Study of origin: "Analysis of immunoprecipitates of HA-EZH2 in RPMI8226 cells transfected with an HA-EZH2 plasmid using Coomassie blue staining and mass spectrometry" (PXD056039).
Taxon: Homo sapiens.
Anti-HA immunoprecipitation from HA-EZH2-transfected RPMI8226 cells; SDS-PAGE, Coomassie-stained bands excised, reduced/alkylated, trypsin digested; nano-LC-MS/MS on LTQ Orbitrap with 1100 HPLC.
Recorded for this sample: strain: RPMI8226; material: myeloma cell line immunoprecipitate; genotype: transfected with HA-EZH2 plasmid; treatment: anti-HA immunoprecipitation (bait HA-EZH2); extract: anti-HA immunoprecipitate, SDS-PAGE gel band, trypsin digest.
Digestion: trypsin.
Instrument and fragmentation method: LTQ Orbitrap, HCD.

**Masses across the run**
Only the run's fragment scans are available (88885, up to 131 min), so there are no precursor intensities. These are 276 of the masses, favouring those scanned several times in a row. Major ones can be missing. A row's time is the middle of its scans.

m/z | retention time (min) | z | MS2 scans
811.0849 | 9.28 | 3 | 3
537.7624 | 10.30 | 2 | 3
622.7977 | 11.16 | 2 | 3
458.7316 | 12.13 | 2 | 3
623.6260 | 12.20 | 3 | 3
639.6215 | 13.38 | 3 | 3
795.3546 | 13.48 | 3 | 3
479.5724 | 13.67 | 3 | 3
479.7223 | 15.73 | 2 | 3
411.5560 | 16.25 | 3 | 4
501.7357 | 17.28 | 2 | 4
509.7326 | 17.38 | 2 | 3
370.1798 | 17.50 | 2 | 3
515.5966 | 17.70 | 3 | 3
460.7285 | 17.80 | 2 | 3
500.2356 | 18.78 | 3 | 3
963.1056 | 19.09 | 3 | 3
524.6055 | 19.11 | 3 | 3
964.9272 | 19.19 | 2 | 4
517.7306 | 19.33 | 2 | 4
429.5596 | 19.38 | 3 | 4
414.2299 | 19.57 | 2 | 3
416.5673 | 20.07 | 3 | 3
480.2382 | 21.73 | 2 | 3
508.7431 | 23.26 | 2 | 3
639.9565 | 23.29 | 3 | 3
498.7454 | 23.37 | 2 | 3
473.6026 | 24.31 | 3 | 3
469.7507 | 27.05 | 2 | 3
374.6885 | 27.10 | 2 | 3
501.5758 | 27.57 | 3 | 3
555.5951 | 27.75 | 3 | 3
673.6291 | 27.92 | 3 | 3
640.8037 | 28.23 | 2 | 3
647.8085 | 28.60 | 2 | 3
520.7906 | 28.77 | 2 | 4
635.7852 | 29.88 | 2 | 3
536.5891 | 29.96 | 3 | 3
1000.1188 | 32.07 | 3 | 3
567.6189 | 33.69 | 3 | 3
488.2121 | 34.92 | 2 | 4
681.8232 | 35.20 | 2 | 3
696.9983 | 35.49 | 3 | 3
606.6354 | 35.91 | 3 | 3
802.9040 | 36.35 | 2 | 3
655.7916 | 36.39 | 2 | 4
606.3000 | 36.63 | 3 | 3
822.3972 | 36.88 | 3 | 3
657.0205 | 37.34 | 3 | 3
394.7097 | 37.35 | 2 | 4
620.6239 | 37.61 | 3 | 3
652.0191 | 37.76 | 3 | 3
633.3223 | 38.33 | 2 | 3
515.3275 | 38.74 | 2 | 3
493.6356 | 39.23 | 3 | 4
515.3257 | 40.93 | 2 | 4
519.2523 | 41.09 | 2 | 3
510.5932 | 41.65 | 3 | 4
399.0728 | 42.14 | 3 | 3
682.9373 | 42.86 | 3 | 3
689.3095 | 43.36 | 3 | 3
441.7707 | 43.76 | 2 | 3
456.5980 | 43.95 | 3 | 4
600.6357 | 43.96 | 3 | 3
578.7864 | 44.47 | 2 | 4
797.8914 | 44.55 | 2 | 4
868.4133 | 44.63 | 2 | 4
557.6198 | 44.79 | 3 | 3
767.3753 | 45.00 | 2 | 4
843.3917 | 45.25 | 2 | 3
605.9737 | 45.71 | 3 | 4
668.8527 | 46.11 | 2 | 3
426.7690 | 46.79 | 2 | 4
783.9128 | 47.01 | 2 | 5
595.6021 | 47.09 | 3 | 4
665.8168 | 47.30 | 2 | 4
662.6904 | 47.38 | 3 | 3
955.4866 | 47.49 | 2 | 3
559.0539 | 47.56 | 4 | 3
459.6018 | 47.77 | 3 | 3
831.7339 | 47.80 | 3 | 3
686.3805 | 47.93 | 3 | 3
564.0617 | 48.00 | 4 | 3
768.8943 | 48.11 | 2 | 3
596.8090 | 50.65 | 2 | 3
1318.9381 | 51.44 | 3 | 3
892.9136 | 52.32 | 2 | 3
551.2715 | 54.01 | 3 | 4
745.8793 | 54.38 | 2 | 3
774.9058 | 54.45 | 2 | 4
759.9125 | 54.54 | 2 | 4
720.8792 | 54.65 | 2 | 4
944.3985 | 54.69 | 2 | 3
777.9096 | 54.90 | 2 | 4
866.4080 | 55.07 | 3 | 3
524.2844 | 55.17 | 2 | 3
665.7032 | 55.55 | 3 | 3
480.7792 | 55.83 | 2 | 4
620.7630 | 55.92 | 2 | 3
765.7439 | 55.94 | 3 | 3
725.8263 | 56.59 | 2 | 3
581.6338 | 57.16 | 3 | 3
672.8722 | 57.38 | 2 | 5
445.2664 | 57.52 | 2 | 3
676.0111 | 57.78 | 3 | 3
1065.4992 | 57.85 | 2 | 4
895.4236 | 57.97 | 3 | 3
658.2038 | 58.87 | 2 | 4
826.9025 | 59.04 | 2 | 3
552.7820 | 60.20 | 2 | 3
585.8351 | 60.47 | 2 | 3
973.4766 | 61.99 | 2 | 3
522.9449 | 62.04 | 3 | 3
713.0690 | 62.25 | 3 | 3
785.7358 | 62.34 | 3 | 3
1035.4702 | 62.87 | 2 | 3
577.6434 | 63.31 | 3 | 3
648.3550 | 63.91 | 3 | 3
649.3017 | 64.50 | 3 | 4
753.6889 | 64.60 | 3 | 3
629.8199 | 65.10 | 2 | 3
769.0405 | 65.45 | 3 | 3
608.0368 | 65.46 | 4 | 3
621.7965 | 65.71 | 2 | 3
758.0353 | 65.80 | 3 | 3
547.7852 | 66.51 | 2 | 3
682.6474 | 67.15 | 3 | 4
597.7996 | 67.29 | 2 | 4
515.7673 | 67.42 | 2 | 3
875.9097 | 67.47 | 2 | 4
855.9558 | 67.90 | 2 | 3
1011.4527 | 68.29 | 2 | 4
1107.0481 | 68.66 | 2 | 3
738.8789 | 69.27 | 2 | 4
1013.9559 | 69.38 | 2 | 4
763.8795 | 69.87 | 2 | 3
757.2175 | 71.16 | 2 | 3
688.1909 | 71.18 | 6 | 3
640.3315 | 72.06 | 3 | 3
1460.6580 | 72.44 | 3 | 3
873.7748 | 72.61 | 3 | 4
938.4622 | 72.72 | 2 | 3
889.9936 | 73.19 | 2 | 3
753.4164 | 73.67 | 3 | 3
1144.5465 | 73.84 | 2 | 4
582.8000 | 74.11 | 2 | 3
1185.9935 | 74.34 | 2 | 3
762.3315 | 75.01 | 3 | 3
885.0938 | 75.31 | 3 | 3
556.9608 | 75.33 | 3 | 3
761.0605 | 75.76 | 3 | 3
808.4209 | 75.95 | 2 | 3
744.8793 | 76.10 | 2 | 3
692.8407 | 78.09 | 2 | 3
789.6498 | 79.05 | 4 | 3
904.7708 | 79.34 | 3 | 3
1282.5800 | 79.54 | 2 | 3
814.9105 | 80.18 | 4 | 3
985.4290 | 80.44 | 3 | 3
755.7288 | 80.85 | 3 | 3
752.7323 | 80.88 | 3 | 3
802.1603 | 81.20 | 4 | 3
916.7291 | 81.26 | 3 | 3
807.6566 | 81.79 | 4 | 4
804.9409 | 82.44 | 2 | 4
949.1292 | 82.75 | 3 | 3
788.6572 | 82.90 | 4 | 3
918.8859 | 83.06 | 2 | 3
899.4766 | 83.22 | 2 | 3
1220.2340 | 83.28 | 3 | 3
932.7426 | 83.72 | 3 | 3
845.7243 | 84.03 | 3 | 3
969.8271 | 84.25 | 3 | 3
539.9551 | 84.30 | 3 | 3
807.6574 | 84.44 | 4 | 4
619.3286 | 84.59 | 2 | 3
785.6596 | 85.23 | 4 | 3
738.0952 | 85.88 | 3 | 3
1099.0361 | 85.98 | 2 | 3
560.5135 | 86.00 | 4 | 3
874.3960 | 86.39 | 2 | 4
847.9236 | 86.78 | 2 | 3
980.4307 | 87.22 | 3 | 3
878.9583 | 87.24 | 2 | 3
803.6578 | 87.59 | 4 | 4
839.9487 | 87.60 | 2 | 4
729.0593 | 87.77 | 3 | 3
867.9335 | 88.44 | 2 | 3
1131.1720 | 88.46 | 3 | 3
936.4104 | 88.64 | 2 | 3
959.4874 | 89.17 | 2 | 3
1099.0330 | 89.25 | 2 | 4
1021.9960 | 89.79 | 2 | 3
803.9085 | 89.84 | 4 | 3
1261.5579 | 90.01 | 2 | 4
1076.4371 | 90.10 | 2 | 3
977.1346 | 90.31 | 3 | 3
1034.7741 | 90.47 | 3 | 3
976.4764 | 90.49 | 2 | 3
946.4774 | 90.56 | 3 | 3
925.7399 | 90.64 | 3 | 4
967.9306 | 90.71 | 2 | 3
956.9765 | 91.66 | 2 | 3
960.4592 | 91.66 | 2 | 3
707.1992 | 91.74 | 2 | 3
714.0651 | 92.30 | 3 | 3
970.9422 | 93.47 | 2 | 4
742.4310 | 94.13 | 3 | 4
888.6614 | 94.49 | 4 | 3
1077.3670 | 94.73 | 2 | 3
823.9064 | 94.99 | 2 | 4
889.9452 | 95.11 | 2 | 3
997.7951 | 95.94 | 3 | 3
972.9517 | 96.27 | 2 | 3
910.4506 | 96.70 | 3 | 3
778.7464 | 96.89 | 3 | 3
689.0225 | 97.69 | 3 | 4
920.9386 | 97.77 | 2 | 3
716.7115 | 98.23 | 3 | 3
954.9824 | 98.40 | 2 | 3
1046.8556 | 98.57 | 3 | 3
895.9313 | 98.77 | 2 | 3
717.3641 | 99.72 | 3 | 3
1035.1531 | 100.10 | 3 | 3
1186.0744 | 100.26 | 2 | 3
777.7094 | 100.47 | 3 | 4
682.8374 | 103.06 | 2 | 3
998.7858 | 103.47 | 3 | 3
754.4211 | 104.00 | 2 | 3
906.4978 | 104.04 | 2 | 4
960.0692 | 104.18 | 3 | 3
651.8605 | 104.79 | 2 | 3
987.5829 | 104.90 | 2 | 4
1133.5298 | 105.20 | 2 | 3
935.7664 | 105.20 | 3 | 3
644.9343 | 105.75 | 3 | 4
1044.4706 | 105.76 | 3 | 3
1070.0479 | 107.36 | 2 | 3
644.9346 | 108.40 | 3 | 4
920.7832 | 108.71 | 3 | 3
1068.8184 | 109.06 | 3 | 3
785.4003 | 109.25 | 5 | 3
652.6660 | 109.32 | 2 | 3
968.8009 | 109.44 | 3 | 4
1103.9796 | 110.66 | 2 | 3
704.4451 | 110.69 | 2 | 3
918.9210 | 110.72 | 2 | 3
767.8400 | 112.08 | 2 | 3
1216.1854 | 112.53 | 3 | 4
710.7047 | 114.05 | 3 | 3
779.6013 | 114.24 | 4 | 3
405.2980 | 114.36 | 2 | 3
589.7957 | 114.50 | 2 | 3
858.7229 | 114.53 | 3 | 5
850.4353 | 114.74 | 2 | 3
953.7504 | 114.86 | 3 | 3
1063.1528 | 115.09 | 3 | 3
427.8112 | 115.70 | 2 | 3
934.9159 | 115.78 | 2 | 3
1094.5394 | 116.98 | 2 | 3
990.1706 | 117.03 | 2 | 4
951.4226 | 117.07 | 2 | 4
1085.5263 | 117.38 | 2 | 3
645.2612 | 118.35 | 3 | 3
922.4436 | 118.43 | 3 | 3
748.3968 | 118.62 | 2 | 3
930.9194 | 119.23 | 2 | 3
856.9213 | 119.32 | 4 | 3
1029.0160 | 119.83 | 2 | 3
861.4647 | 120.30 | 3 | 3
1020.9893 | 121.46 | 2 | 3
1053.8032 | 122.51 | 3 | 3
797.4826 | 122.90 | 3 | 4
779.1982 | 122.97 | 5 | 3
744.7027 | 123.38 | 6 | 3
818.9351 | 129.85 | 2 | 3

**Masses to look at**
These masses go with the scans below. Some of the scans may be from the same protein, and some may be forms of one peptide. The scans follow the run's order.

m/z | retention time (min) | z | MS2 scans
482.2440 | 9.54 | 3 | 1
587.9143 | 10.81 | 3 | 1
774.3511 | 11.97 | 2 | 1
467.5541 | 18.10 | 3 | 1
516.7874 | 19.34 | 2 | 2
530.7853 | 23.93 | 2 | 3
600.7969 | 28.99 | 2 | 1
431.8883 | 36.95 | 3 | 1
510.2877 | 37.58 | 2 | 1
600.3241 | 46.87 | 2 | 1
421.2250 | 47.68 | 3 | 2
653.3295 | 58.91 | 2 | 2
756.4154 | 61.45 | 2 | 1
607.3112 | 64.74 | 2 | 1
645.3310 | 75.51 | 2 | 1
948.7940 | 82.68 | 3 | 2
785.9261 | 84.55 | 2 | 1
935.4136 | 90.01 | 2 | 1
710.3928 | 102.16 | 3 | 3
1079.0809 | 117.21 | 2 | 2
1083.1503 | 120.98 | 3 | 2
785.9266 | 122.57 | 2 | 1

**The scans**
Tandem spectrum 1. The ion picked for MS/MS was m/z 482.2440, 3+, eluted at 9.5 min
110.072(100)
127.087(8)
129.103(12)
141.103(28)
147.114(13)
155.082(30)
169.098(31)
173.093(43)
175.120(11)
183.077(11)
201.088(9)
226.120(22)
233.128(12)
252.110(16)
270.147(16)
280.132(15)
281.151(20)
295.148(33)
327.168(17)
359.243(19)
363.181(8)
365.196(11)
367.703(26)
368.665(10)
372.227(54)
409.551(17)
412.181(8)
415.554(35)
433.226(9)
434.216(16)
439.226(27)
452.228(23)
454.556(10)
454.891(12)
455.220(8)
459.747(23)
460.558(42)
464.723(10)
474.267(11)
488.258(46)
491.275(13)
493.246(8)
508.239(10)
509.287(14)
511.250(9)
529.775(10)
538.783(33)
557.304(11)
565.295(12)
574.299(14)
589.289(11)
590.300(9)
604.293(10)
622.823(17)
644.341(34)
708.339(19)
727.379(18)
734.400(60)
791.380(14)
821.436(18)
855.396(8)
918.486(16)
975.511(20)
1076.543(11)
Candidate: EAPATGPSPQHPQK
Est. probability: 0.99
Alternatives: none
Ion assignments: y(1) at 147.114; y(3) at 372.227; y(4) at 509.287; y(6) at 734.400; y(6)++ at 367.703; y(7) at 821.436; y(8) at 918.486; y(8)++ at 459.747; y(9) at 975.511; y(9)++ at 488.258; y(10) at 1076.543; y(10)++ at 538.783; y(11)++ at 574.299; y(12)++ at 622.823; y(12)+++ at 415.554; b(2) at 201.088; y(1)-H2O at 129.103; y(4)-H2O at 491.275; y(10)-H2O++ at 529.775; y(11)-H2O++ at 565.295; b(2)-H2O at 183.077; b(3)-H2O at 280.132; a(2) at 173.093; a(3) at 270.147; int GP-CO at 127.087; int AP-CO at 141.103; int GP at 155.082; int AP at 169.098; int PQ at 226.120; int PATG at 327.168; int PQH at 363.181; imm. H at 110.072

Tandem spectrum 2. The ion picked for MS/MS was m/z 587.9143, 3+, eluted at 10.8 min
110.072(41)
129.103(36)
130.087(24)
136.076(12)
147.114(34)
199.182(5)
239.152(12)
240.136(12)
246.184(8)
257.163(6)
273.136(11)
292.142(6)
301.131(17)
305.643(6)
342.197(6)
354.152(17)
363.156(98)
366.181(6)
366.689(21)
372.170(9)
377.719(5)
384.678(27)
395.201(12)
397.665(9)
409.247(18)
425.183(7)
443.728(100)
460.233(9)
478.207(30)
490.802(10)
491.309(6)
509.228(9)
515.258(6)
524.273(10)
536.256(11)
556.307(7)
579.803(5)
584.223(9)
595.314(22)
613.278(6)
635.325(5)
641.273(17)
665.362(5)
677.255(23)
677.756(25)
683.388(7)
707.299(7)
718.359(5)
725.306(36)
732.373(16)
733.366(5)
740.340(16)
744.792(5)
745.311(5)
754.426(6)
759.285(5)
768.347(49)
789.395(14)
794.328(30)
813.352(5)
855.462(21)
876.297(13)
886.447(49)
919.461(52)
Candidate: HYAHTDC[+47.9847]PGHADYVK
Est. probability: 0.90
Alternatives: none
Ion assignments: y(1) at 147.114; y(2) at 246.184; y(3) at 409.247; y(4) at 524.273; y(5) at 595.314; y(6) at 732.373; y(6)++ at 366.689; y(7) at 789.395; y(7)++ at 395.201; y(8) at 886.447; y(8)++ at 443.728; b(2) at 301.131; b(3) at 372.170; b(4) at 509.228; b(5)++ at 305.643; b(6) at 725.306; b(6)++ at 363.156; b(7) at 876.297; b(10)++ at 584.223; b(12)++ at 677.255; y(1)-H2O at 129.103; y(1)-NH3 at 130.087; b(6)-H2O at 707.299; a(2) at 273.136; int PGH at 292.142; int AHTD at 425.183; int PGHAD at 478.207; int PGHADY at 641.273; imm. H at 110.072; imm. Y at 136.076; b(12)++ isotope at 677.756

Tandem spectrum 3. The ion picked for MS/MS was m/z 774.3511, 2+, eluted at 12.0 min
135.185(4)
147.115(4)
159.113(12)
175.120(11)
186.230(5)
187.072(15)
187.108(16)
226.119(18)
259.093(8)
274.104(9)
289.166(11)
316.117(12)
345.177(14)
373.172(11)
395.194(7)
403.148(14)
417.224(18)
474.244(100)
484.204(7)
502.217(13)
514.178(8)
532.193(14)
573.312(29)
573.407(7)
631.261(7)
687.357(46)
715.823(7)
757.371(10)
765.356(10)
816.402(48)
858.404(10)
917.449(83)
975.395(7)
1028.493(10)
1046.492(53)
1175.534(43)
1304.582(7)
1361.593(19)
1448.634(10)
Candidate: VSGEEETENVGGANR
Est. probability: 0.99
Alternatives: none
Ion assignments: y(1) at 175.120; y(2) at 289.166; y(4) at 417.224; y(5) at 474.244; y(6) at 573.312; y(7) at 687.357; y(8) at 816.402; y(9) at 917.449; y(10) at 1046.492; y(11) at 1175.534; y(12) at 1304.582; y(13) at 1361.593; y(14) at 1448.634; b(2) at 187.108; b(4) at 373.172; b(5) at 502.217; b(6) at 631.261; b(9) at 975.395; b(3)-H2O at 226.119; b(5)-H2O at 484.204; a(2) at 159.113; a(4) at 345.177; precursor-H2O++ at 765.356; int GE at 187.072; int EE at 259.093; int SGE at 274.104; int GEE at 316.117; int SGEE at 403.148

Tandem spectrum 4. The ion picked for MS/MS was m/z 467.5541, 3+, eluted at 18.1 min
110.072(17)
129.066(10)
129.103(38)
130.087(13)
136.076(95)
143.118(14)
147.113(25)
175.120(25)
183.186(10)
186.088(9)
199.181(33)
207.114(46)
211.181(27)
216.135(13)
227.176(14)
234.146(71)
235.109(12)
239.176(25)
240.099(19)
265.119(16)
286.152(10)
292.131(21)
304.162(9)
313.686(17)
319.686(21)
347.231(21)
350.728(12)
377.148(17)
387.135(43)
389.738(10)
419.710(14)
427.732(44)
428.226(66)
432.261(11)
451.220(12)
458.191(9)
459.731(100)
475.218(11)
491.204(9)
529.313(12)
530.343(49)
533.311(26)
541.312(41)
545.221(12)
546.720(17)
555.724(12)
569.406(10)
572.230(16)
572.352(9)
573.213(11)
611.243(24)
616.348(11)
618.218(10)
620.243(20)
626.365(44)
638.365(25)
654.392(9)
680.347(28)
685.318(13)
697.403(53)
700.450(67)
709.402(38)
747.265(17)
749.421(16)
Candidate: [+27.9949]-KGDEC[+57.0215]ELLGHSK
Est. probability: 0.40
Alternatives: K[+27.9949]GDEC[+57.0215]ELLGHSK (confidence 0.10)
The doubt is over which residue is modified.
Ion assignments, taking the likeliest candidate: y(1) at 147.113; y(2) at 234.146; y(4) at 428.226; y(5) at 541.312; y(6) at 654.392; b(4) at 458.191; b(5) at 618.218; b(6) at 747.265; y(1)-NH3 at 130.087; y(2)-H2O at 216.135; a(1) at 129.103; imm. H at 110.072

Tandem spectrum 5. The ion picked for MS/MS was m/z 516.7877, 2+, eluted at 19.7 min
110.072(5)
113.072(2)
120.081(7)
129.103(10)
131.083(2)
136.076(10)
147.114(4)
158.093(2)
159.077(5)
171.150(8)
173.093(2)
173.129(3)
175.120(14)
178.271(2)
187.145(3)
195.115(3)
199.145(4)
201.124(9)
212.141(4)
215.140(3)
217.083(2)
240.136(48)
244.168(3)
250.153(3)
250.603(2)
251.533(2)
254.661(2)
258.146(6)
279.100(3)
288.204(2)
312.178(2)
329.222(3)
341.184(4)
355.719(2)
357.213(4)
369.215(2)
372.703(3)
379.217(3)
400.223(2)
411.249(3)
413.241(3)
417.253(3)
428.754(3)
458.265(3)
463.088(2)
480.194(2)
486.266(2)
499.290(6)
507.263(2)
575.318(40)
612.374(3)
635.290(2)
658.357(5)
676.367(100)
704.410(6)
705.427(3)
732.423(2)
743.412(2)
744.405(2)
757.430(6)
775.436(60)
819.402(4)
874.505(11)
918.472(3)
Candidate: GTVVTGTLER
Est. probability: 0.99
Alternatives: none
Ion assignments: y(1) at 175.120; y(3) at 417.253; y(5) at 575.318; y(6) at 676.367; y(7) at 775.436; y(8) at 874.505; b(2) at 159.077; b(3) at 258.146; b(4) at 357.213; b(5) at 458.265; y(1)-NH3 at 158.093; y(3)-NH3 at 400.223; y(6)-H2O at 658.357; y(7)-H2O at 757.430; y(7)-H2O++ at 379.217; y(8)-H2O++ at 428.754; b(3)-H2O at 240.136; a(2) at 131.083; a(4) at 329.222; int VV-CO at 171.150; int TV-CO at 173.129; int TL-CO at 187.145; int VV at 199.145; int TV at 201.124; int TL at 215.140

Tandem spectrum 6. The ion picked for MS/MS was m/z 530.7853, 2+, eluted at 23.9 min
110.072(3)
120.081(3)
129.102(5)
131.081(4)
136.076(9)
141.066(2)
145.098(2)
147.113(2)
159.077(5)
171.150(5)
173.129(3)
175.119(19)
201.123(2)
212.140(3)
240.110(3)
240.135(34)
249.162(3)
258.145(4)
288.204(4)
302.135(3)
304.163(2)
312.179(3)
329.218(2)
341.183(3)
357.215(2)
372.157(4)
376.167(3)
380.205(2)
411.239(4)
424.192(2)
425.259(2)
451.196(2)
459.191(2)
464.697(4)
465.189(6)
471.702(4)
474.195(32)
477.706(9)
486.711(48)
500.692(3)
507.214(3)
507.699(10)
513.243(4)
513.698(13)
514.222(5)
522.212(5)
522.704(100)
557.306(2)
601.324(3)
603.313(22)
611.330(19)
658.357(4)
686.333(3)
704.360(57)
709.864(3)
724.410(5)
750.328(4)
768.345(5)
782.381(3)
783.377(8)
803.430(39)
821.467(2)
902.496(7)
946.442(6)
Against scan 5, the neutral mass is about 28.00 Da heavier. Recurring here: scan 5's b(2), b(3), b(4) and y(1). Shifted by that mass: that scan's y(5) to 603.313, y(6) to 704.360, y(7) to 803.430, y(8) to 902.496.
Candidate: GTVVTGT[+27.9949]LER
Est. probability: 0.85
Alternatives: none
Ion assignments: y(1) at 175.119; y(2) at 304.163; y(5) at 603.313; y(6) at 704.360; y(7) at 803.430; y(8) at 902.496; b(2) at 159.077; b(3) at 258.145; b(4) at 357.215; b(2)-H2O at 141.066; b(3)-H2O at 240.135; a(2) at 131.081; a(4) at 329.218

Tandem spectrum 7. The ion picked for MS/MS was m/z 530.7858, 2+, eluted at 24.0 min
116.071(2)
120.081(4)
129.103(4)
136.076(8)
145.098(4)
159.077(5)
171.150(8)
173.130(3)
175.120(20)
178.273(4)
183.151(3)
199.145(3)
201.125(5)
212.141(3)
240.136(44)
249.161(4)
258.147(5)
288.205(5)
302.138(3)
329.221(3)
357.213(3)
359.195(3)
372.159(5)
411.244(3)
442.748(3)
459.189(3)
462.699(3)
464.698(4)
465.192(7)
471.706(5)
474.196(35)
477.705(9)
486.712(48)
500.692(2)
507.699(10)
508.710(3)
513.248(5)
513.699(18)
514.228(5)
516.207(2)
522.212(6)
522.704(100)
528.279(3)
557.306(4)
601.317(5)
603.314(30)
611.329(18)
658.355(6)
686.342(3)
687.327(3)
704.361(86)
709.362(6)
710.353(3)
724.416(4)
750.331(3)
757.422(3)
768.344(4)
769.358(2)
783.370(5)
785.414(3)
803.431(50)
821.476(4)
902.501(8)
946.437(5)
Same precursor as scan 6 and at about the same time. Recurring here: scan 6's b(2), b(3), b(4), y(1), y(5), y(6), y(7) and y(8).
Candidate: GTVVTGT[+27.9949]LER
Est. probability: 0.85
Alternatives: none
Ion assignments: y(1) at 175.120; y(5) at 603.314; y(6) at 704.361; y(7) at 803.431; y(8) at 902.501; b(2) at 159.077; b(3) at 258.147; b(4) at 357.213; y(4)-H2O at 528.279; y(7)-H2O at 785.414; y(8)-H2O++ at 442.748; b(3)-H2O at 240.136; a(4) at 329.221

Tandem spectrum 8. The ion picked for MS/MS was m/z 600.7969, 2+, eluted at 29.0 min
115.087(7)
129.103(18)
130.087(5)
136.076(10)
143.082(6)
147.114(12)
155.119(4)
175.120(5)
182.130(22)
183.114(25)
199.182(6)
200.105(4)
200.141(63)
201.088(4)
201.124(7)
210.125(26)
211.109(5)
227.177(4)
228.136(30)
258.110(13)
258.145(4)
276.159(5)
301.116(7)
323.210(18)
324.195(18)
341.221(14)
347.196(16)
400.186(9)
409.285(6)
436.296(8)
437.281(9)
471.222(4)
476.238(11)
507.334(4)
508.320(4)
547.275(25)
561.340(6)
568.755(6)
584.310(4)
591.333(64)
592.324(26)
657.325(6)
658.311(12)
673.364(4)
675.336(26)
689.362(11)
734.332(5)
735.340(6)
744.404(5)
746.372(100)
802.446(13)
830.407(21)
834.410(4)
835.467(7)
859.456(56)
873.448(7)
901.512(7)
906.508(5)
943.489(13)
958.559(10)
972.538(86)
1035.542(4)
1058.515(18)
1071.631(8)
Candidate: AADKPADQGAEK
Est. probability: 0.90
Alternatives: none
Ion assignments: y(1) at 147.114; y(2) at 276.159; y(3) at 347.196; y(9) at 943.489; y(10) at 1058.515; b(2) at 143.082; b(3) at 258.110; y(1)-H2O at 129.103; y(1)-NH3 at 130.087; y(2)-H2O at 258.145; a(2) at 115.087
Further peaks fit a co-eluting peptide: QVLLAQAEAEK (2+, m/z 600.34): b(2) at 228.136; b(3) at 341.221; y(4) at 476.238; y(5) at 547.275; y(6) at 675.336; y(7) at 746.372; y(8) at 859.456; y(9) at 972.538

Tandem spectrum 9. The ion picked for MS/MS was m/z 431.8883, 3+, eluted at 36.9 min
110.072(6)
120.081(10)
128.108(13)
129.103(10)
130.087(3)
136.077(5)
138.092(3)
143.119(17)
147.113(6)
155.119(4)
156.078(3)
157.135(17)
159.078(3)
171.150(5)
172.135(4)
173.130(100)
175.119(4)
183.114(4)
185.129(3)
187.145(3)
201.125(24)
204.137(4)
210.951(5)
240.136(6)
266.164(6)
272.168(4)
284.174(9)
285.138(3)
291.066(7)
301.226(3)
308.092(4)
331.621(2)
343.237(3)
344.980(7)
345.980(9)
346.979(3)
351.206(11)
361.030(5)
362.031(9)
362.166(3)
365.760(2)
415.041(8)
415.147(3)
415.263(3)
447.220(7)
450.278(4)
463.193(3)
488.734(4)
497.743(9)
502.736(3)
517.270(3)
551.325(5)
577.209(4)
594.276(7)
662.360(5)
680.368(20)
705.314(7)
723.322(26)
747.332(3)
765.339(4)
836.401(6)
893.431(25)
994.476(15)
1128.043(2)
Candidate: unknown

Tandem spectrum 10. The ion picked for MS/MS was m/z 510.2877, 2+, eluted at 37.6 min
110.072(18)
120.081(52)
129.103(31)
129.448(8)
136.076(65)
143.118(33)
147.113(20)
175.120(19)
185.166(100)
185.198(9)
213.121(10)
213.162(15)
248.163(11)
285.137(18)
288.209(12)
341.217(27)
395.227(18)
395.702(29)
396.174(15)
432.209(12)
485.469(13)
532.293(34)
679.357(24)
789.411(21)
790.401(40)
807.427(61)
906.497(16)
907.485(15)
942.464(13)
Candidate: LVQFHFTK
Est. probability: 0.99
Alternatives: none
Ion assignments: y(1) at 147.113; y(2) at 248.163; y(3) at 395.227; y(4) at 532.293; y(5) at 679.357; y(6) at 807.427; y(7) at 906.497; b(2) at 213.162; b(3) at 341.217; y(1)-H2O at 129.103; y(6)-H2O at 789.411; y(6)-NH3 at 790.401; y(6)-NH3++ at 395.702; a(2) at 185.166; int FH at 285.137; int FHF at 432.209; imm. H at 110.072; imm. F at 120.081

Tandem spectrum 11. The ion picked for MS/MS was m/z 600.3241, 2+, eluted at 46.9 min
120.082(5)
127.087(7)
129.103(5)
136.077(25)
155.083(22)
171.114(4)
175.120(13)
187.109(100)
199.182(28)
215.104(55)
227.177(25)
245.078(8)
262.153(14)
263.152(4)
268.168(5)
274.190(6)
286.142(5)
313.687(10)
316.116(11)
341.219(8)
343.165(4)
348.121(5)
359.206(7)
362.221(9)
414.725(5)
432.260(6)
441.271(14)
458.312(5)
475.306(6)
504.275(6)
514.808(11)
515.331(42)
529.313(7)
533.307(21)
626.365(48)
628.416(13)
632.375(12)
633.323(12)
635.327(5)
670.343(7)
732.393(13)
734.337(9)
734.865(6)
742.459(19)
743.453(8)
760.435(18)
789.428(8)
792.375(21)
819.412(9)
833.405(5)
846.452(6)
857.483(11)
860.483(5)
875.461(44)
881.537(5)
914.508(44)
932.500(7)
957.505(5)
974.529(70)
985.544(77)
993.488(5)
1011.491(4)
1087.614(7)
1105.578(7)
Candidate: AE[+14.0157]AGDNLGALVR
Est. probability: 0.90
Alternatives: none
Ion assignments: y(1) at 175.120; y(2) at 274.190; y(4) at 458.312; y(5) at 515.331; y(6) at 628.416; y(7) at 742.459; y(8) at 857.483; y(9) at 914.508; y(10) at 985.544; b(2) at 215.104; b(3) at 286.142; b(4) at 343.165; a(2) at 187.109; int GALV at 341.219

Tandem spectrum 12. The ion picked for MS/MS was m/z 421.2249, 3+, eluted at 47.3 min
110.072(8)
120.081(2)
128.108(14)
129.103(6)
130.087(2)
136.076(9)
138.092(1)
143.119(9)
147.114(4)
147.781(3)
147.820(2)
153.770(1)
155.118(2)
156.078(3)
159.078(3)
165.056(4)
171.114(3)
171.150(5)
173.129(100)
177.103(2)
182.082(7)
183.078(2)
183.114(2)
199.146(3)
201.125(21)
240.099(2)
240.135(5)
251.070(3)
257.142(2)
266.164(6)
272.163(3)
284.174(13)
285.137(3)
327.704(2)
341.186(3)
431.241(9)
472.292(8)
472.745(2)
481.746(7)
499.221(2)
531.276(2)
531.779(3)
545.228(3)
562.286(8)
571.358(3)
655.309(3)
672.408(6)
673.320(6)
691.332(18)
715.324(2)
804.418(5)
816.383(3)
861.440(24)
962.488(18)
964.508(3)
Candidate: TVVTGIEMFHK
Est. probability: 0.99
Alternatives: none
Ion assignments: y(1) at 147.114; y(2) at 284.174; y(3) at 431.241; y(4) at 562.286; y(5) at 691.332; y(6) at 804.418; y(7) at 861.440; y(8) at 962.488; y(8)++ at 481.746; y(9)++ at 531.276; b(2) at 201.125; b(6) at 571.358; y(1)-H2O at 129.103; y(1)-NH3 at 130.087; y(2)-H2O at 266.164; y(5)-H2O at 673.320; y(8)-H2O++ at 472.745; b(2)-H2O at 183.114; a(2) at 173.129; int GI-CO at 143.119; int TG at 159.078; int GI at 171.114; int VV-CO at 171.150; int VV at 199.146; int FH-CO at 257.142; int TGI at 272.163; int FH at 285.137; imm. H at 110.072; imm. F at 120.081; y(9)++ isotope at 531.779

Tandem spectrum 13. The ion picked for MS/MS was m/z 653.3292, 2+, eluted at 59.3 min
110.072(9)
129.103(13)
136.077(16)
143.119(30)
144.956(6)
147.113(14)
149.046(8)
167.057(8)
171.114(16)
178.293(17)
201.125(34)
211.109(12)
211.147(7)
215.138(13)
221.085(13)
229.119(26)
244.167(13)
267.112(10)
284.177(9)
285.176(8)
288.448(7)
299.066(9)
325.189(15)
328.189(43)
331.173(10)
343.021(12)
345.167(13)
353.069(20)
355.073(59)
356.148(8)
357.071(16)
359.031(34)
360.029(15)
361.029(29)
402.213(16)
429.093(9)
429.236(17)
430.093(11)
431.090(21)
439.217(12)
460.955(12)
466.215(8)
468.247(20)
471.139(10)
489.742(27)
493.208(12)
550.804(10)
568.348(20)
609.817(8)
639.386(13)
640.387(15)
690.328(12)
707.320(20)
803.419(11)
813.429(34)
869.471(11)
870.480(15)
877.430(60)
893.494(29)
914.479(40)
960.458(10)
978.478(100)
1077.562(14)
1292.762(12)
Candidate: [+27.9949]-TVVTGIEM[+15.9949]FHK
Est. probability: 0.85
Alternatives: none
Ion assignments: y(1) at 147.113; y(2) at 284.177; y(5) at 707.320; y(7) at 877.430; y(7)++ at 439.217; y(8) at 978.478; y(8)++ at 489.742; b(2) at 229.119; b(3) at 328.189; b(4) at 429.236; y(1)-H2O at 129.103; y(7)-CH4SO at 813.429; y(8)-CH4SO at 914.479; y(8)-H2O at 960.458; b(2)-H2O at 211.109; b(5)-H2O at 468.247; a(2) at 201.125; imm. H at 110.072

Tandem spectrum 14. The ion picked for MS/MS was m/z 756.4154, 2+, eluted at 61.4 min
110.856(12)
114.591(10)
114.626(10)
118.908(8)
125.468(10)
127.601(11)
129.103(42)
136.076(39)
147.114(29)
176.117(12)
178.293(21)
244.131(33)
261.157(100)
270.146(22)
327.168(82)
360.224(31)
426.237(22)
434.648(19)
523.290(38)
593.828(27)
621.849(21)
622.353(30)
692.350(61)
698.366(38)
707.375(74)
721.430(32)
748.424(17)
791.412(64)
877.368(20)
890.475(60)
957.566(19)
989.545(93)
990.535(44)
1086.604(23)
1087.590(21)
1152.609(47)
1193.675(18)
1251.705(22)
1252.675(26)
Candidate: [+27.9949]-QIGVEHVVVYVNK
Est. probability: 0.90
Alternatives: none
Ion assignments: y(1) at 147.114; y(2) at 261.157; y(3) at 360.224; y(4) at 523.290; y(5) at 622.353; y(6) at 721.430; y(8) at 957.566; y(9) at 1086.604; y(11)++ at 621.849; b(2) at 270.146; b(3) at 327.168; b(4) at 426.237; b(7) at 791.412; b(8) at 890.475; b(9) at 989.545; b(10) at 1152.609; y(1)-H2O at 129.103; y(2)-NH3 at 244.131; imm. Y at 136.076

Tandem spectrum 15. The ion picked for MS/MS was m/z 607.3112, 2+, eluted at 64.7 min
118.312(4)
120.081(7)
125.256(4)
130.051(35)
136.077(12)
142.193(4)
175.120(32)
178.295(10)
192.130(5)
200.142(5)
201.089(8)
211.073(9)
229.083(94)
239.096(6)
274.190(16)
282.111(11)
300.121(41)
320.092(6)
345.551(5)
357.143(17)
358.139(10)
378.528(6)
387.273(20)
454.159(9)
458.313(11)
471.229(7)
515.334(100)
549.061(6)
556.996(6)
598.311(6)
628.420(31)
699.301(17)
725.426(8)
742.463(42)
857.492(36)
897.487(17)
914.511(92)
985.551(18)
Compared with scan 11, the neutral mass is about 13.97 Da heavier. Shared peaks include scan 11's y(2), y(4), y(5), y(6), y(7), y(8), y(9) and y(10). Moved by the same mass: that scan's b(2) to 229.083, b(3) to 300.121, b(4) to 357.143.
Candidate: [+27.9949]-AEAGDNLGALVR
Est. probability: 0.90
Alternatives: none
Ion assignments: y(1) at 175.120; y(2) at 274.190; y(3) at 387.273; y(4) at 458.313; y(5) at 515.334; y(6) at 628.420; y(7) at 742.463; y(8) at 857.492; y(9) at 914.511; y(10) at 985.551; b(2) at 229.083; b(3) at 300.121; b(4) at 357.143; b(7) at 699.301; y(9)-NH3 at 897.487; b(2)-H2O at 211.073; b(3)-H2O at 282.111; b(5)-H2O at 454.159; a(2) at 201.089; precursor-H2O++ at 598.311; int AGDN at 358.139

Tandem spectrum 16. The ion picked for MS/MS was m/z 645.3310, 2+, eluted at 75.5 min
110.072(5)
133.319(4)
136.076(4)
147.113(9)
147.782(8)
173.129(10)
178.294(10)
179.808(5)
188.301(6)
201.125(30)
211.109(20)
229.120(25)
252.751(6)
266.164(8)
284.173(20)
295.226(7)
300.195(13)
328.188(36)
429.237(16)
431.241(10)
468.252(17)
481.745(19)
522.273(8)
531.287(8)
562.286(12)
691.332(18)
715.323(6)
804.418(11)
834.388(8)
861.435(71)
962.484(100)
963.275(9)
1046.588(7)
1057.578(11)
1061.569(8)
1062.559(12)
Relative to scan 13, the neutral mass is about 16.00 Da lighter. Recurring here: that scan's b(2), b(3), b(4), y(1) and y(2). Moved by the same mass, divided by the ion's charge: scan 13's y(5) to 691.332, y(7) to 861.435, y(8) to 962.484, y(8)++ to 481.745.
Candidate: [+27.9949]-TVVTGIEMFHK
Est. probability: 0.90
Alternatives: none
Ion assignments: y(1) at 147.113; y(2) at 284.173; y(3) at 431.241; y(4) at 562.286; y(5) at 691.332; y(6) at 804.418; y(7) at 861.435; y(8) at 962.484; y(8)++ at 481.745; b(2) at 229.120; b(3) at 328.188; b(4) at 429.237; y(2)-H2O at 266.164; y(9)-H2O++ at 522.273; b(2)-H2O at 211.109; b(5)-H2O at 468.252; a(2) at 201.125; a(3) at 300.195; imm. H at 110.072

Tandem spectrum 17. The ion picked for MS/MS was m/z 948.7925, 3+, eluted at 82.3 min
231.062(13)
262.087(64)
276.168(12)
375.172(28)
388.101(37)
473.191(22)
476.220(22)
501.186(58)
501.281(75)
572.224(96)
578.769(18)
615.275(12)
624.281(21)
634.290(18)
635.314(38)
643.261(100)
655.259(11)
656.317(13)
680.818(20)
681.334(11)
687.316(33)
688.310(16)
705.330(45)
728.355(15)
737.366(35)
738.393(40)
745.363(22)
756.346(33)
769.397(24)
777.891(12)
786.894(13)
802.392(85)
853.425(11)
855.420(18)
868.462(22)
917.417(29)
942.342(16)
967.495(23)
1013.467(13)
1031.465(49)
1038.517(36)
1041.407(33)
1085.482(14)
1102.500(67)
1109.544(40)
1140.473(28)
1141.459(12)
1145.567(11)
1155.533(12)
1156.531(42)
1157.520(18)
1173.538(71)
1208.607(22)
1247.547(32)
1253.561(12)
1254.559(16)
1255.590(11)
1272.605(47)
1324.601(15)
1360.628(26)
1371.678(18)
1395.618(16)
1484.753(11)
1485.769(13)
Candidate: NM[+15.9949]ITGTAPLDGC[+57.0215]ILVVAANDGPM[+15.9949]PQTR
Est. probability: 0.99
Alternatives: none
Ion assignments: y(2) at 276.168; y(4) at 501.281; y(6) at 745.363; y(8) at 917.417; y(9) at 1031.465; y(10) at 1102.500; y(11) at 1173.538; y(12) at 1272.605; y(13) at 1371.678; y(14) at 1484.753; b(2) at 262.087; b(3) at 375.172; b(4) at 476.220; b(6) at 634.290; b(7) at 705.330; b(12) at 1247.547; b(13) at 1360.628; y(7)-CH4SO at 738.393; y(8)-CH4SO at 853.425; y(10)-NH3 at 1085.482; y(11)-CH4SO at 1109.544; y(11)-H2O at 1155.533; y(12)-CH4SO at 1208.607; y(12)-NH3 at 1255.590; b(7)-H2O at 687.316; b(10)-NH3 at 1013.467; y(14) isotope at 1485.769

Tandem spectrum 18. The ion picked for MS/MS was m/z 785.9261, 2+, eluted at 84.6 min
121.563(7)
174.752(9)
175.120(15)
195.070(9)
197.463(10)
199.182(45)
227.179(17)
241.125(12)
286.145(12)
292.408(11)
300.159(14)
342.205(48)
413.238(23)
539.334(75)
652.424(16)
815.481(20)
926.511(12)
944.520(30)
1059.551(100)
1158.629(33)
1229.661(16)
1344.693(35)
Candidate: LLDAVDT[+27.9949]YIPVPAR
Est. probability: 0.90
Alternatives: none
Ion assignments: y(1) at 175.120; y(5) at 539.334; y(6) at 652.424; y(7) at 815.481; y(8) at 944.520; y(9) at 1059.551; y(10) at 1158.629; y(11) at 1229.661; y(12) at 1344.693; b(2) at 227.179; b(3) at 342.205; b(4) at 413.238; y(8)-H2O at 926.511; a(2) at 199.182; int LDA at 300.159

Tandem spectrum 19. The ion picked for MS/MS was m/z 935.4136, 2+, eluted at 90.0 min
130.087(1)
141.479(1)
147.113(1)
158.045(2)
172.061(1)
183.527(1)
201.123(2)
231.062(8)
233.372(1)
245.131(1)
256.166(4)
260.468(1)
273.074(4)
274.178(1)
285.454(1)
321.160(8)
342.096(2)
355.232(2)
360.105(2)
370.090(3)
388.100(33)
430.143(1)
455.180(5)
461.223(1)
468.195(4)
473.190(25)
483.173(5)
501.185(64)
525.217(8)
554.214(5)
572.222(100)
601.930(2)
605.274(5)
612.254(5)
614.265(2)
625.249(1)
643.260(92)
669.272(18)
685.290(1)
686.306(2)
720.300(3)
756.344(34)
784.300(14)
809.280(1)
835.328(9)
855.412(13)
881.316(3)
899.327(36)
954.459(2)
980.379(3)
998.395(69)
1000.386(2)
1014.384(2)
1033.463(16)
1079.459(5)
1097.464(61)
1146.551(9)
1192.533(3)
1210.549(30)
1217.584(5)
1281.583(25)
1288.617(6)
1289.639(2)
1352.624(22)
Candidate: unknown

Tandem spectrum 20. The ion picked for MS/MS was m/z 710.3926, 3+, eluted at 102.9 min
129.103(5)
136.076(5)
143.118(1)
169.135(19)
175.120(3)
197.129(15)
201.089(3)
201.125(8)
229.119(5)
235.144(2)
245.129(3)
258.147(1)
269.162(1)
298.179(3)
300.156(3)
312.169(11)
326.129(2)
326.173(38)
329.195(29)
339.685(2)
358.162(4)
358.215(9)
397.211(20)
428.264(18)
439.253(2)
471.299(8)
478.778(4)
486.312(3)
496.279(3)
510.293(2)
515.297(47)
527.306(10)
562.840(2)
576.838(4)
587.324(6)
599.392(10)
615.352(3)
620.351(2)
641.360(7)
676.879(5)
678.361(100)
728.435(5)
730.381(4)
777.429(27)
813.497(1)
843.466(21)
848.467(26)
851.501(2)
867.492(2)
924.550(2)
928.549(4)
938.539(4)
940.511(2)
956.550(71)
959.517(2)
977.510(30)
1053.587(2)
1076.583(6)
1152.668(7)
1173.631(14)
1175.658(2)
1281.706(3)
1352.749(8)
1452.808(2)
Candidate: DLEKPFLLPVEAVYSVPGR
Est. probability: 0.99
Alternatives: none
Ion assignments: y(1) at 175.120; y(3) at 329.195; y(4) at 428.264; y(5) at 515.297; y(6) at 678.361; y(6)++ at 339.685; y(7) at 777.429; y(8) at 848.467; y(9) at 977.510; y(10) at 1076.583; y(11) at 1173.631; y(11)++ at 587.324; b(2) at 229.119; b(3) at 358.162; b(6) at 730.381; b(7) at 843.466; b(8) at 956.550; b(8)++ at 478.778; b(9)++ at 527.306; b(10) at 1152.668; b(10)++ at 576.838; b(11) at 1281.706; b(11)++ at 641.360; b(12) at 1352.749; b(12)++ at 676.879; y(3)-NH3 at 312.169; b(8)-H2O at 938.539; b(17)-H2O++ at 940.511; a(2) at 201.125; a(8) at 928.549; int PV-CO at 169.135; int PV at 197.129; int EA at 201.089; int PF at 245.129; int EK at 258.147; int VEA at 300.156; int PVE at 326.173; int PFL at 358.215; int PVEA at 397.211; int PFLL at 471.299; int KPFL at 486.312; int PVEAV at 496.279; imm. Y at 136.076

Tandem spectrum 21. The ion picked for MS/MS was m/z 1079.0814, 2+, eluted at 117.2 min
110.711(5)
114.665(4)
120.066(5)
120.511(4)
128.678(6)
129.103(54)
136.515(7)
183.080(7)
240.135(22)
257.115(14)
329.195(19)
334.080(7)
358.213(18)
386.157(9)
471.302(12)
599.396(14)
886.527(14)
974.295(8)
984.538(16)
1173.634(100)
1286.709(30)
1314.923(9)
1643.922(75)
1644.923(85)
Candidate: [+27.9949]-DLEKPFLLPVEAVYSVPGR
Est. probability: 0.25
Alternatives: none
Ion assignments: y(3) at 329.195; y(11) at 1173.634; y(12) at 1286.709; y(15) at 1643.922; y(16)++ at 886.527; b(2) at 257.115; b(3) at 386.157; b(8) at 984.538; int PFL at 358.213; int PFLL at 471.302; y(15) isotope at 1644.923

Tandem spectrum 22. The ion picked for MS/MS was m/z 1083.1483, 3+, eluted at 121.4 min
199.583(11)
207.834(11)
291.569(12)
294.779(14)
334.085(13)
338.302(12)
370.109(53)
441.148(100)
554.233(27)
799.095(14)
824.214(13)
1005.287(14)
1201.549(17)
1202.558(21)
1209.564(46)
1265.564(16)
Candidate: unknown

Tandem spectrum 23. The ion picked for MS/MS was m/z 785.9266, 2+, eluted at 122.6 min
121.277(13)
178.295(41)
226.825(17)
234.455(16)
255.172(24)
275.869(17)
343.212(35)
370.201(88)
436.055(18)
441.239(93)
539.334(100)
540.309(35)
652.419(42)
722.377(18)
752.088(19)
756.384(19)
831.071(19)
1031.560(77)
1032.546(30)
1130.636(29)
Candidate: [+27.9949]-LLDAVDTYIPVPAR
Est. probability: 0.90
Alternatives: none
Ion assignments: y(3) at 343.212; y(5) at 539.334; y(6) at 652.419; y(9) at 1031.560; y(10) at 1130.636; b(2) at 255.172; b(3) at 370.201; b(4) at 441.239; b(5) at 540.309; b(7) at 756.384

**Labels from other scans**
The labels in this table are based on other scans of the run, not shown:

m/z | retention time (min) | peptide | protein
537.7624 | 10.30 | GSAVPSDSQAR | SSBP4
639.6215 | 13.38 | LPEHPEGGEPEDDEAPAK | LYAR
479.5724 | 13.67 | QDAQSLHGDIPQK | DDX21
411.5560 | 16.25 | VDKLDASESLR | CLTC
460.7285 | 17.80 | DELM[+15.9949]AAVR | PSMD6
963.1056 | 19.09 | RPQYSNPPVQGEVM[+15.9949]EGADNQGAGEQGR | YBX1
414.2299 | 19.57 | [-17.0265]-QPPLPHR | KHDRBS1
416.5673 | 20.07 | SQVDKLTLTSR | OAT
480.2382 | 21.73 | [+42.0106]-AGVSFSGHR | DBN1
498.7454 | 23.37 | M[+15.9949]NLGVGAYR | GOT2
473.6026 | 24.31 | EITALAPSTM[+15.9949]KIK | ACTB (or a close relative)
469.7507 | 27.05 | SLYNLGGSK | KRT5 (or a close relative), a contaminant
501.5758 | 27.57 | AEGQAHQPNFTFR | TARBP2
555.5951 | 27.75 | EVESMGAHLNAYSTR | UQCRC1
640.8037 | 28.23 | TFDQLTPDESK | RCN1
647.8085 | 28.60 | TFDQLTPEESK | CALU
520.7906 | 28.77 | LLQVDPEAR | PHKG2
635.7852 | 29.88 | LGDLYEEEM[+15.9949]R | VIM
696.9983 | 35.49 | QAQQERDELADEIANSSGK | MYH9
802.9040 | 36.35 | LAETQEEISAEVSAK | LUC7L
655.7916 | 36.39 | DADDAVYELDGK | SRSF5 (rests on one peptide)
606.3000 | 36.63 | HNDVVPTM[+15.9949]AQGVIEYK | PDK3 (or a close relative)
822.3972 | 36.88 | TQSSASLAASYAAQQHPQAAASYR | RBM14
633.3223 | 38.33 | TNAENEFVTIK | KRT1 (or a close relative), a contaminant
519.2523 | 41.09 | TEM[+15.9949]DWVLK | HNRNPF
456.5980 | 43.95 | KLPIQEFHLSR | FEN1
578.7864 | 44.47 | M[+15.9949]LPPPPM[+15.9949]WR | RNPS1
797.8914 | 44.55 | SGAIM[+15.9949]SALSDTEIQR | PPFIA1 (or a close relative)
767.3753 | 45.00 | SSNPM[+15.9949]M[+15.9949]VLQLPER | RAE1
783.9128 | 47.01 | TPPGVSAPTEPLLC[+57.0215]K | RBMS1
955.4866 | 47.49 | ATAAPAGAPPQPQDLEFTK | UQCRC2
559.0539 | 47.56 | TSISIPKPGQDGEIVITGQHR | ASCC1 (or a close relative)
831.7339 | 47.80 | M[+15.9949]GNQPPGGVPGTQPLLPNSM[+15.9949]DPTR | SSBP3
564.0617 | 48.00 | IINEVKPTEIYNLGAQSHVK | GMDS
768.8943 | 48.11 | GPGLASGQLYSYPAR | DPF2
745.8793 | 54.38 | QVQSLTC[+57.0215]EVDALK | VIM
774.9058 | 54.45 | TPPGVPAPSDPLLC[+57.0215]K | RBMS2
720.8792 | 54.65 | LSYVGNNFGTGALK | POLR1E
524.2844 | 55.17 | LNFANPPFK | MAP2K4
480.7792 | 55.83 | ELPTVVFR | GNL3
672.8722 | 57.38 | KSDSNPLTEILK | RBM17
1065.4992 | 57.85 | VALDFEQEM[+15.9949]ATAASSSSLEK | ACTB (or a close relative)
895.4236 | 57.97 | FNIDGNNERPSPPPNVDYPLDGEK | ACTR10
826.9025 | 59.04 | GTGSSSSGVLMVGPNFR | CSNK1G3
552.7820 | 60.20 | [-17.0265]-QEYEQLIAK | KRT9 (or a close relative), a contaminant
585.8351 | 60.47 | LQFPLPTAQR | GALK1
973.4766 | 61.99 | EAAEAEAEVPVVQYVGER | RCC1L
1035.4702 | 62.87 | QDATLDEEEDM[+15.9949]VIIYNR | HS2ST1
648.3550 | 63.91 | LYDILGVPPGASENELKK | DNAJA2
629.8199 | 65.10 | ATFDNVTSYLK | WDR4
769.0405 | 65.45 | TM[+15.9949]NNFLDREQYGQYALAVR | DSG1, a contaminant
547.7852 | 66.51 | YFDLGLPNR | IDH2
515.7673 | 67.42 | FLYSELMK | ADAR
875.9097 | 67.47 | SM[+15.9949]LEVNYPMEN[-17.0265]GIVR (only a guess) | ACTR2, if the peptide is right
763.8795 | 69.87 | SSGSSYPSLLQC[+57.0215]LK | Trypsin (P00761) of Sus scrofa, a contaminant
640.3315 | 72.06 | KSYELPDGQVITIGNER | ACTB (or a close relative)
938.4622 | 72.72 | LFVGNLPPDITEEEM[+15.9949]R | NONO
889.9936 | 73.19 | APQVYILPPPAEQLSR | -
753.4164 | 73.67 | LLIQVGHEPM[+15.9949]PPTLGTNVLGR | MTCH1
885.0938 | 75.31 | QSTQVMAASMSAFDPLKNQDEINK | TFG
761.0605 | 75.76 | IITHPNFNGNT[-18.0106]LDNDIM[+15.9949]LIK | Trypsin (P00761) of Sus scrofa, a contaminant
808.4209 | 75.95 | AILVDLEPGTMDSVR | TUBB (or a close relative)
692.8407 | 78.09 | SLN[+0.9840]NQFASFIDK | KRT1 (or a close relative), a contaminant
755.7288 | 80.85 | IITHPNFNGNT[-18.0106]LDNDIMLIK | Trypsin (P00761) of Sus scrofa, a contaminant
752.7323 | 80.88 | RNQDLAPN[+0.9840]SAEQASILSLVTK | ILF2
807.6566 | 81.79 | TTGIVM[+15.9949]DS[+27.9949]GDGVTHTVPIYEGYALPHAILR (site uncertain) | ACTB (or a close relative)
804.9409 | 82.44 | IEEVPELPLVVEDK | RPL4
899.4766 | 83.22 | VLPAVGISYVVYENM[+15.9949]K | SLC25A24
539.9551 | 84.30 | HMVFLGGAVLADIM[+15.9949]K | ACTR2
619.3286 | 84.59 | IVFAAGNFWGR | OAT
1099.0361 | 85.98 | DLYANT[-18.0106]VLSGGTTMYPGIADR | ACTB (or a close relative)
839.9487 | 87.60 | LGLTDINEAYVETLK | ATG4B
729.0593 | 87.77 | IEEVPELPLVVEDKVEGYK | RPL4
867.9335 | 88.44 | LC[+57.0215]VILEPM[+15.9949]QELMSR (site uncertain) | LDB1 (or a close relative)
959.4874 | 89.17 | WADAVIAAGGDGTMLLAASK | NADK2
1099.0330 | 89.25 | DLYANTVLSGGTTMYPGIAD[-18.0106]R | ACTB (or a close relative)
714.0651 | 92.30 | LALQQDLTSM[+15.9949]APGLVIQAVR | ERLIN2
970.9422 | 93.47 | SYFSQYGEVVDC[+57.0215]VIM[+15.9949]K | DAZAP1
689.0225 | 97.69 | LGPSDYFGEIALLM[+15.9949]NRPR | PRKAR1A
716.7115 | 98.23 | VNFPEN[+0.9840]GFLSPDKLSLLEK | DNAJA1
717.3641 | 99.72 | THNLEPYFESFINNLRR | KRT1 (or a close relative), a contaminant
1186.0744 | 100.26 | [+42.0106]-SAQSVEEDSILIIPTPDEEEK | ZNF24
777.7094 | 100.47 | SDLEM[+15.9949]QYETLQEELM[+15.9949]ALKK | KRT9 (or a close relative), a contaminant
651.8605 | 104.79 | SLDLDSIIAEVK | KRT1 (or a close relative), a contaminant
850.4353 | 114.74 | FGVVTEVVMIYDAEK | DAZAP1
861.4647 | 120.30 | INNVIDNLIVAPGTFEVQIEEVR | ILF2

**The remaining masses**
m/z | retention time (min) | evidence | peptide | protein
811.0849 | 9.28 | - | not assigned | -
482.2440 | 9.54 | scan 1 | EAPATGPSPQHPQK | SHARPIN
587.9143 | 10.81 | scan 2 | HYAHTDC[+47.9847]PGHADYVK | TUFM
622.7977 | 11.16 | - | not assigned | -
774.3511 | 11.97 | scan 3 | VSGEEETENVGGANR | BORCS6
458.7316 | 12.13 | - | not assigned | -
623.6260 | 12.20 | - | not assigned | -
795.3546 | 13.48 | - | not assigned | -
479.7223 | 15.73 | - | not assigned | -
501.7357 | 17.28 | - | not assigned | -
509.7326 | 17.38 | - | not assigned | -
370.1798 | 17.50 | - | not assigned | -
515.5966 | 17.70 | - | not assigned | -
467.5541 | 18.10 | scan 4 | [+27.9949]-KGDEC[+57.0215]ELLGHSK (only a guess) | TUFM, if the peptide is right
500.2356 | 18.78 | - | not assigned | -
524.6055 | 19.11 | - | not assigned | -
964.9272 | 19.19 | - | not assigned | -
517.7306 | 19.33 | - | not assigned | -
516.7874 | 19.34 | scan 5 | GTVVTGTLER | TUFM
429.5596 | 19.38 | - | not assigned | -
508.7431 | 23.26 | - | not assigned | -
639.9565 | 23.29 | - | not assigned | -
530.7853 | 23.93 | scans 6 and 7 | GTVVTGT[+27.9949]LER | TUFM
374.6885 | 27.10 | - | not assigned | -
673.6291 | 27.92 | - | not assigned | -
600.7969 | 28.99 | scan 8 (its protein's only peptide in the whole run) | AADKPADQGAEK | CNOT10 (rests on one peptide)
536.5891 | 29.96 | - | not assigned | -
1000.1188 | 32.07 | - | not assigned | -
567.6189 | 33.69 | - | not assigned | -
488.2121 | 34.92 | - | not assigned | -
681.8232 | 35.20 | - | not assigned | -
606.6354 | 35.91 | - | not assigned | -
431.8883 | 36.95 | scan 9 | not assigned | -
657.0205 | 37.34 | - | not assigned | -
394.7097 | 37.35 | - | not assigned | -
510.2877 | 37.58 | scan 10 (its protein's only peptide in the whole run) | LVQFHFTK | PTOV1 (rests on one peptide)
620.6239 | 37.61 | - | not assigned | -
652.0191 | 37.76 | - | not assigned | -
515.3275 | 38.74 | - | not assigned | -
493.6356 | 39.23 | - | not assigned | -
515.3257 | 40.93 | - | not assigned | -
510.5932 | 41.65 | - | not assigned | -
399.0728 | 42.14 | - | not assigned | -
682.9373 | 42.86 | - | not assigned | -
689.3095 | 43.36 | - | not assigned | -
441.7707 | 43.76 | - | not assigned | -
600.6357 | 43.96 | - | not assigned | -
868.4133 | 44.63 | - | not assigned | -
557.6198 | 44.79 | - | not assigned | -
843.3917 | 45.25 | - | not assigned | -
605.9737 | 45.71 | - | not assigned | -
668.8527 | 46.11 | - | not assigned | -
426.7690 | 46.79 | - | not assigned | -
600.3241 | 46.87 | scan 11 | AE[+14.0157]AGDNLGALVR | TUFM
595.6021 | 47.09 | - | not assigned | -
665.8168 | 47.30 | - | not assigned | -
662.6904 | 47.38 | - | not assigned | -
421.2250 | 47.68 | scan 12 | TVVTGIEMFHK | TUFM
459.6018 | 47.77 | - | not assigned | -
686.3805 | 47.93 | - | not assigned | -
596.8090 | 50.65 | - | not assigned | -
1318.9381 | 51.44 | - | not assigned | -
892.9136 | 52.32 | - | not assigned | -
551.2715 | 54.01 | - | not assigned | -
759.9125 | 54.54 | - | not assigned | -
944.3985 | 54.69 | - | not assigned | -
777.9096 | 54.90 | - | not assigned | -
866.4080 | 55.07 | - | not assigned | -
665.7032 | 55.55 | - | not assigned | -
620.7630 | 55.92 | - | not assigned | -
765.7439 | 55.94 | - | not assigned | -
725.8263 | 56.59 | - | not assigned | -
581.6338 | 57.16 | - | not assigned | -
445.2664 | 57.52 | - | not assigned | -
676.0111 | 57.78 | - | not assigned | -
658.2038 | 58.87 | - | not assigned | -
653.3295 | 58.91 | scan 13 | [+27.9949]-TVVTGIEM[+15.9949]FHK | TUFM
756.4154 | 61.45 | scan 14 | [+27.9949]-QIGVEHVVVYVNK | TUFM
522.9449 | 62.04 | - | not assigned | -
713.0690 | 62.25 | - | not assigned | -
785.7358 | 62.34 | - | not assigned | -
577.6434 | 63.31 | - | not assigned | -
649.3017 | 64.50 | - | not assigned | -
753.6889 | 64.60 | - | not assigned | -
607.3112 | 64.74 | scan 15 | [+27.9949]-AEAGDNLGALVR | TUFM
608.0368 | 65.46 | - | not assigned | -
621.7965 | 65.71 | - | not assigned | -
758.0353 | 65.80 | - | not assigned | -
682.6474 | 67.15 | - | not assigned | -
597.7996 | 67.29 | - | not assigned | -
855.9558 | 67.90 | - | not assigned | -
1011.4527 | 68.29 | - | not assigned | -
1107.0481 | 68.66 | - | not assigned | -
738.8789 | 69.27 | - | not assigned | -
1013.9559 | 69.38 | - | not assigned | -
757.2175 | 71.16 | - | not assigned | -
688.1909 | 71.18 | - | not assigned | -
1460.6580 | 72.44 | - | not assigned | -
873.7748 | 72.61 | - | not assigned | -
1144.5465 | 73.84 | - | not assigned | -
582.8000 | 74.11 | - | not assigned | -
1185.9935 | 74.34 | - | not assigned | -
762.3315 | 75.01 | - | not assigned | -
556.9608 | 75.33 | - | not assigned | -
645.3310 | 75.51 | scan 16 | [+27.9949]-TVVTGIEMFHK | TUFM
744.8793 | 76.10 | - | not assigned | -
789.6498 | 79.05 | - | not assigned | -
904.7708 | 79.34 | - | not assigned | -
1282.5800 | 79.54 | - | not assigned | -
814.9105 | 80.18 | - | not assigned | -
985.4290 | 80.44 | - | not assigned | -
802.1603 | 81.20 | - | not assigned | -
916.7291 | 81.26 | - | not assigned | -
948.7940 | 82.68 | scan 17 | NM[+15.9949]ITGTAPLDGC[+57.0215]ILVVAANDGPM[+15.9949]PQTR | TUFM
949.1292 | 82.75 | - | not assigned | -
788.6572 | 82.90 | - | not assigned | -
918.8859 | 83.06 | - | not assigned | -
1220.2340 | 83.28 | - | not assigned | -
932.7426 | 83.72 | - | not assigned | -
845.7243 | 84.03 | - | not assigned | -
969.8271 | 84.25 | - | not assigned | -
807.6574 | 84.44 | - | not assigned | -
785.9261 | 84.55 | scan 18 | LLDAVDT[+27.9949]YIPVPAR | TUFM
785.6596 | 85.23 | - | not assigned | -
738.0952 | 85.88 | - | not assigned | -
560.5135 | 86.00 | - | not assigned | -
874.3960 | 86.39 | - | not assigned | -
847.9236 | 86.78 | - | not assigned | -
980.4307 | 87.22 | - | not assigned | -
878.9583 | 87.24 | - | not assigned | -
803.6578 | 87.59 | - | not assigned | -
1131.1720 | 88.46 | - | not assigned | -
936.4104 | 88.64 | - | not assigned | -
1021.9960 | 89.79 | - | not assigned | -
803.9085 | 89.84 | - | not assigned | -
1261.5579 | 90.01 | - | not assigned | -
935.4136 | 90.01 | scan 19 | not assigned | -
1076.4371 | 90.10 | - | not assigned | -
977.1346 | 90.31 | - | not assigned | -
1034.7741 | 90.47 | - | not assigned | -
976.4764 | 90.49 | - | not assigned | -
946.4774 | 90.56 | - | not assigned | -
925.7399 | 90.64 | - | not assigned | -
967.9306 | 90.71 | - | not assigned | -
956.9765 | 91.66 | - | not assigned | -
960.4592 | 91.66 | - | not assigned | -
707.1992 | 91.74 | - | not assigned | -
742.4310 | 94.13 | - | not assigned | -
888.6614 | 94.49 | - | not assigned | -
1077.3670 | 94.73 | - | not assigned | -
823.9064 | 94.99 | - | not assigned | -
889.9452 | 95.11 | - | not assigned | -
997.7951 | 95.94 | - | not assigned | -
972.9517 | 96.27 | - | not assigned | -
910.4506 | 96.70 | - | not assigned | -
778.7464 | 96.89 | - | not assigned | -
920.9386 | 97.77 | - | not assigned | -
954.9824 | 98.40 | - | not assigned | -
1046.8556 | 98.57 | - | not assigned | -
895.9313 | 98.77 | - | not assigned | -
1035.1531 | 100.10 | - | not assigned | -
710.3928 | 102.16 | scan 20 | DLEKPFLLPVEAVYSVPGR | TUFM
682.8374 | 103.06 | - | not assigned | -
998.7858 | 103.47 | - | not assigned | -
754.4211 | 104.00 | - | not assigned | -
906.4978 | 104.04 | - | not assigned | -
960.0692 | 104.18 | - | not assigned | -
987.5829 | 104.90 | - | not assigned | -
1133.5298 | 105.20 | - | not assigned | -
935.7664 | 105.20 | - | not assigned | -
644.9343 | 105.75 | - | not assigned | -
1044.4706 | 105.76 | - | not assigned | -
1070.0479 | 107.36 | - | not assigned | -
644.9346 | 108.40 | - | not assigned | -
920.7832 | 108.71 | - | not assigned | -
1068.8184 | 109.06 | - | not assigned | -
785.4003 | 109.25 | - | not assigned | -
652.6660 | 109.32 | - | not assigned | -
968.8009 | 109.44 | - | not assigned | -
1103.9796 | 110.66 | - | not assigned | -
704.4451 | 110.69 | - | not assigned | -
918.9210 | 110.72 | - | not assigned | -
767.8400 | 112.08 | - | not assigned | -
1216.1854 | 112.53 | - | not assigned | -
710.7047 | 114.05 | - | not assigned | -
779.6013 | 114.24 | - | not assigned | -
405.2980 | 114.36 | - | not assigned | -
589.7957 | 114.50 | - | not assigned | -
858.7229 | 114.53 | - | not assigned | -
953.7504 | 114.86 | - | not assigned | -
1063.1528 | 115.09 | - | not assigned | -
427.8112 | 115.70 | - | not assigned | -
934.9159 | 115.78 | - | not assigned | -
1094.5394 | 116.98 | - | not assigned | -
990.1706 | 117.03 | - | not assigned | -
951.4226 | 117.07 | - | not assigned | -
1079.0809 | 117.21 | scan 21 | [+27.9949]-DLEKPFLLPVEAVYSVPGR (only a guess) | TUFM, if the peptide is right
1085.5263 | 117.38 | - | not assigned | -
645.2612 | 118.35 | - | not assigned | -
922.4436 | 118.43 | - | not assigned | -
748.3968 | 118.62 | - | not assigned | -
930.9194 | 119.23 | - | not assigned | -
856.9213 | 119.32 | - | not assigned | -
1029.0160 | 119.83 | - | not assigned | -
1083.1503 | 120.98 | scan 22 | not assigned | -
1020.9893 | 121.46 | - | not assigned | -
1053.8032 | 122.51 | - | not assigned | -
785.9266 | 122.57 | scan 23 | [+27.9949]-LLDAVDTYIPVPAR | TUFM
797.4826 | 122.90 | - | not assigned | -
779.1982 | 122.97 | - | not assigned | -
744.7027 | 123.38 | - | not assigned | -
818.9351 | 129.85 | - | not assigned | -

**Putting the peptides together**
- Scans 2, 5, 6, 7, 11, 12, 13, 14, 15, 16, 17, 18, 20 and 23: 8 peptides of Elongation factor Tu, mitochondrial (TUFM, P49411). These scans cover residues 124-165, 173-185, 242-284, 304-314 and 319-330 of its 455 residues. Scans 4 and 21 may belong here too.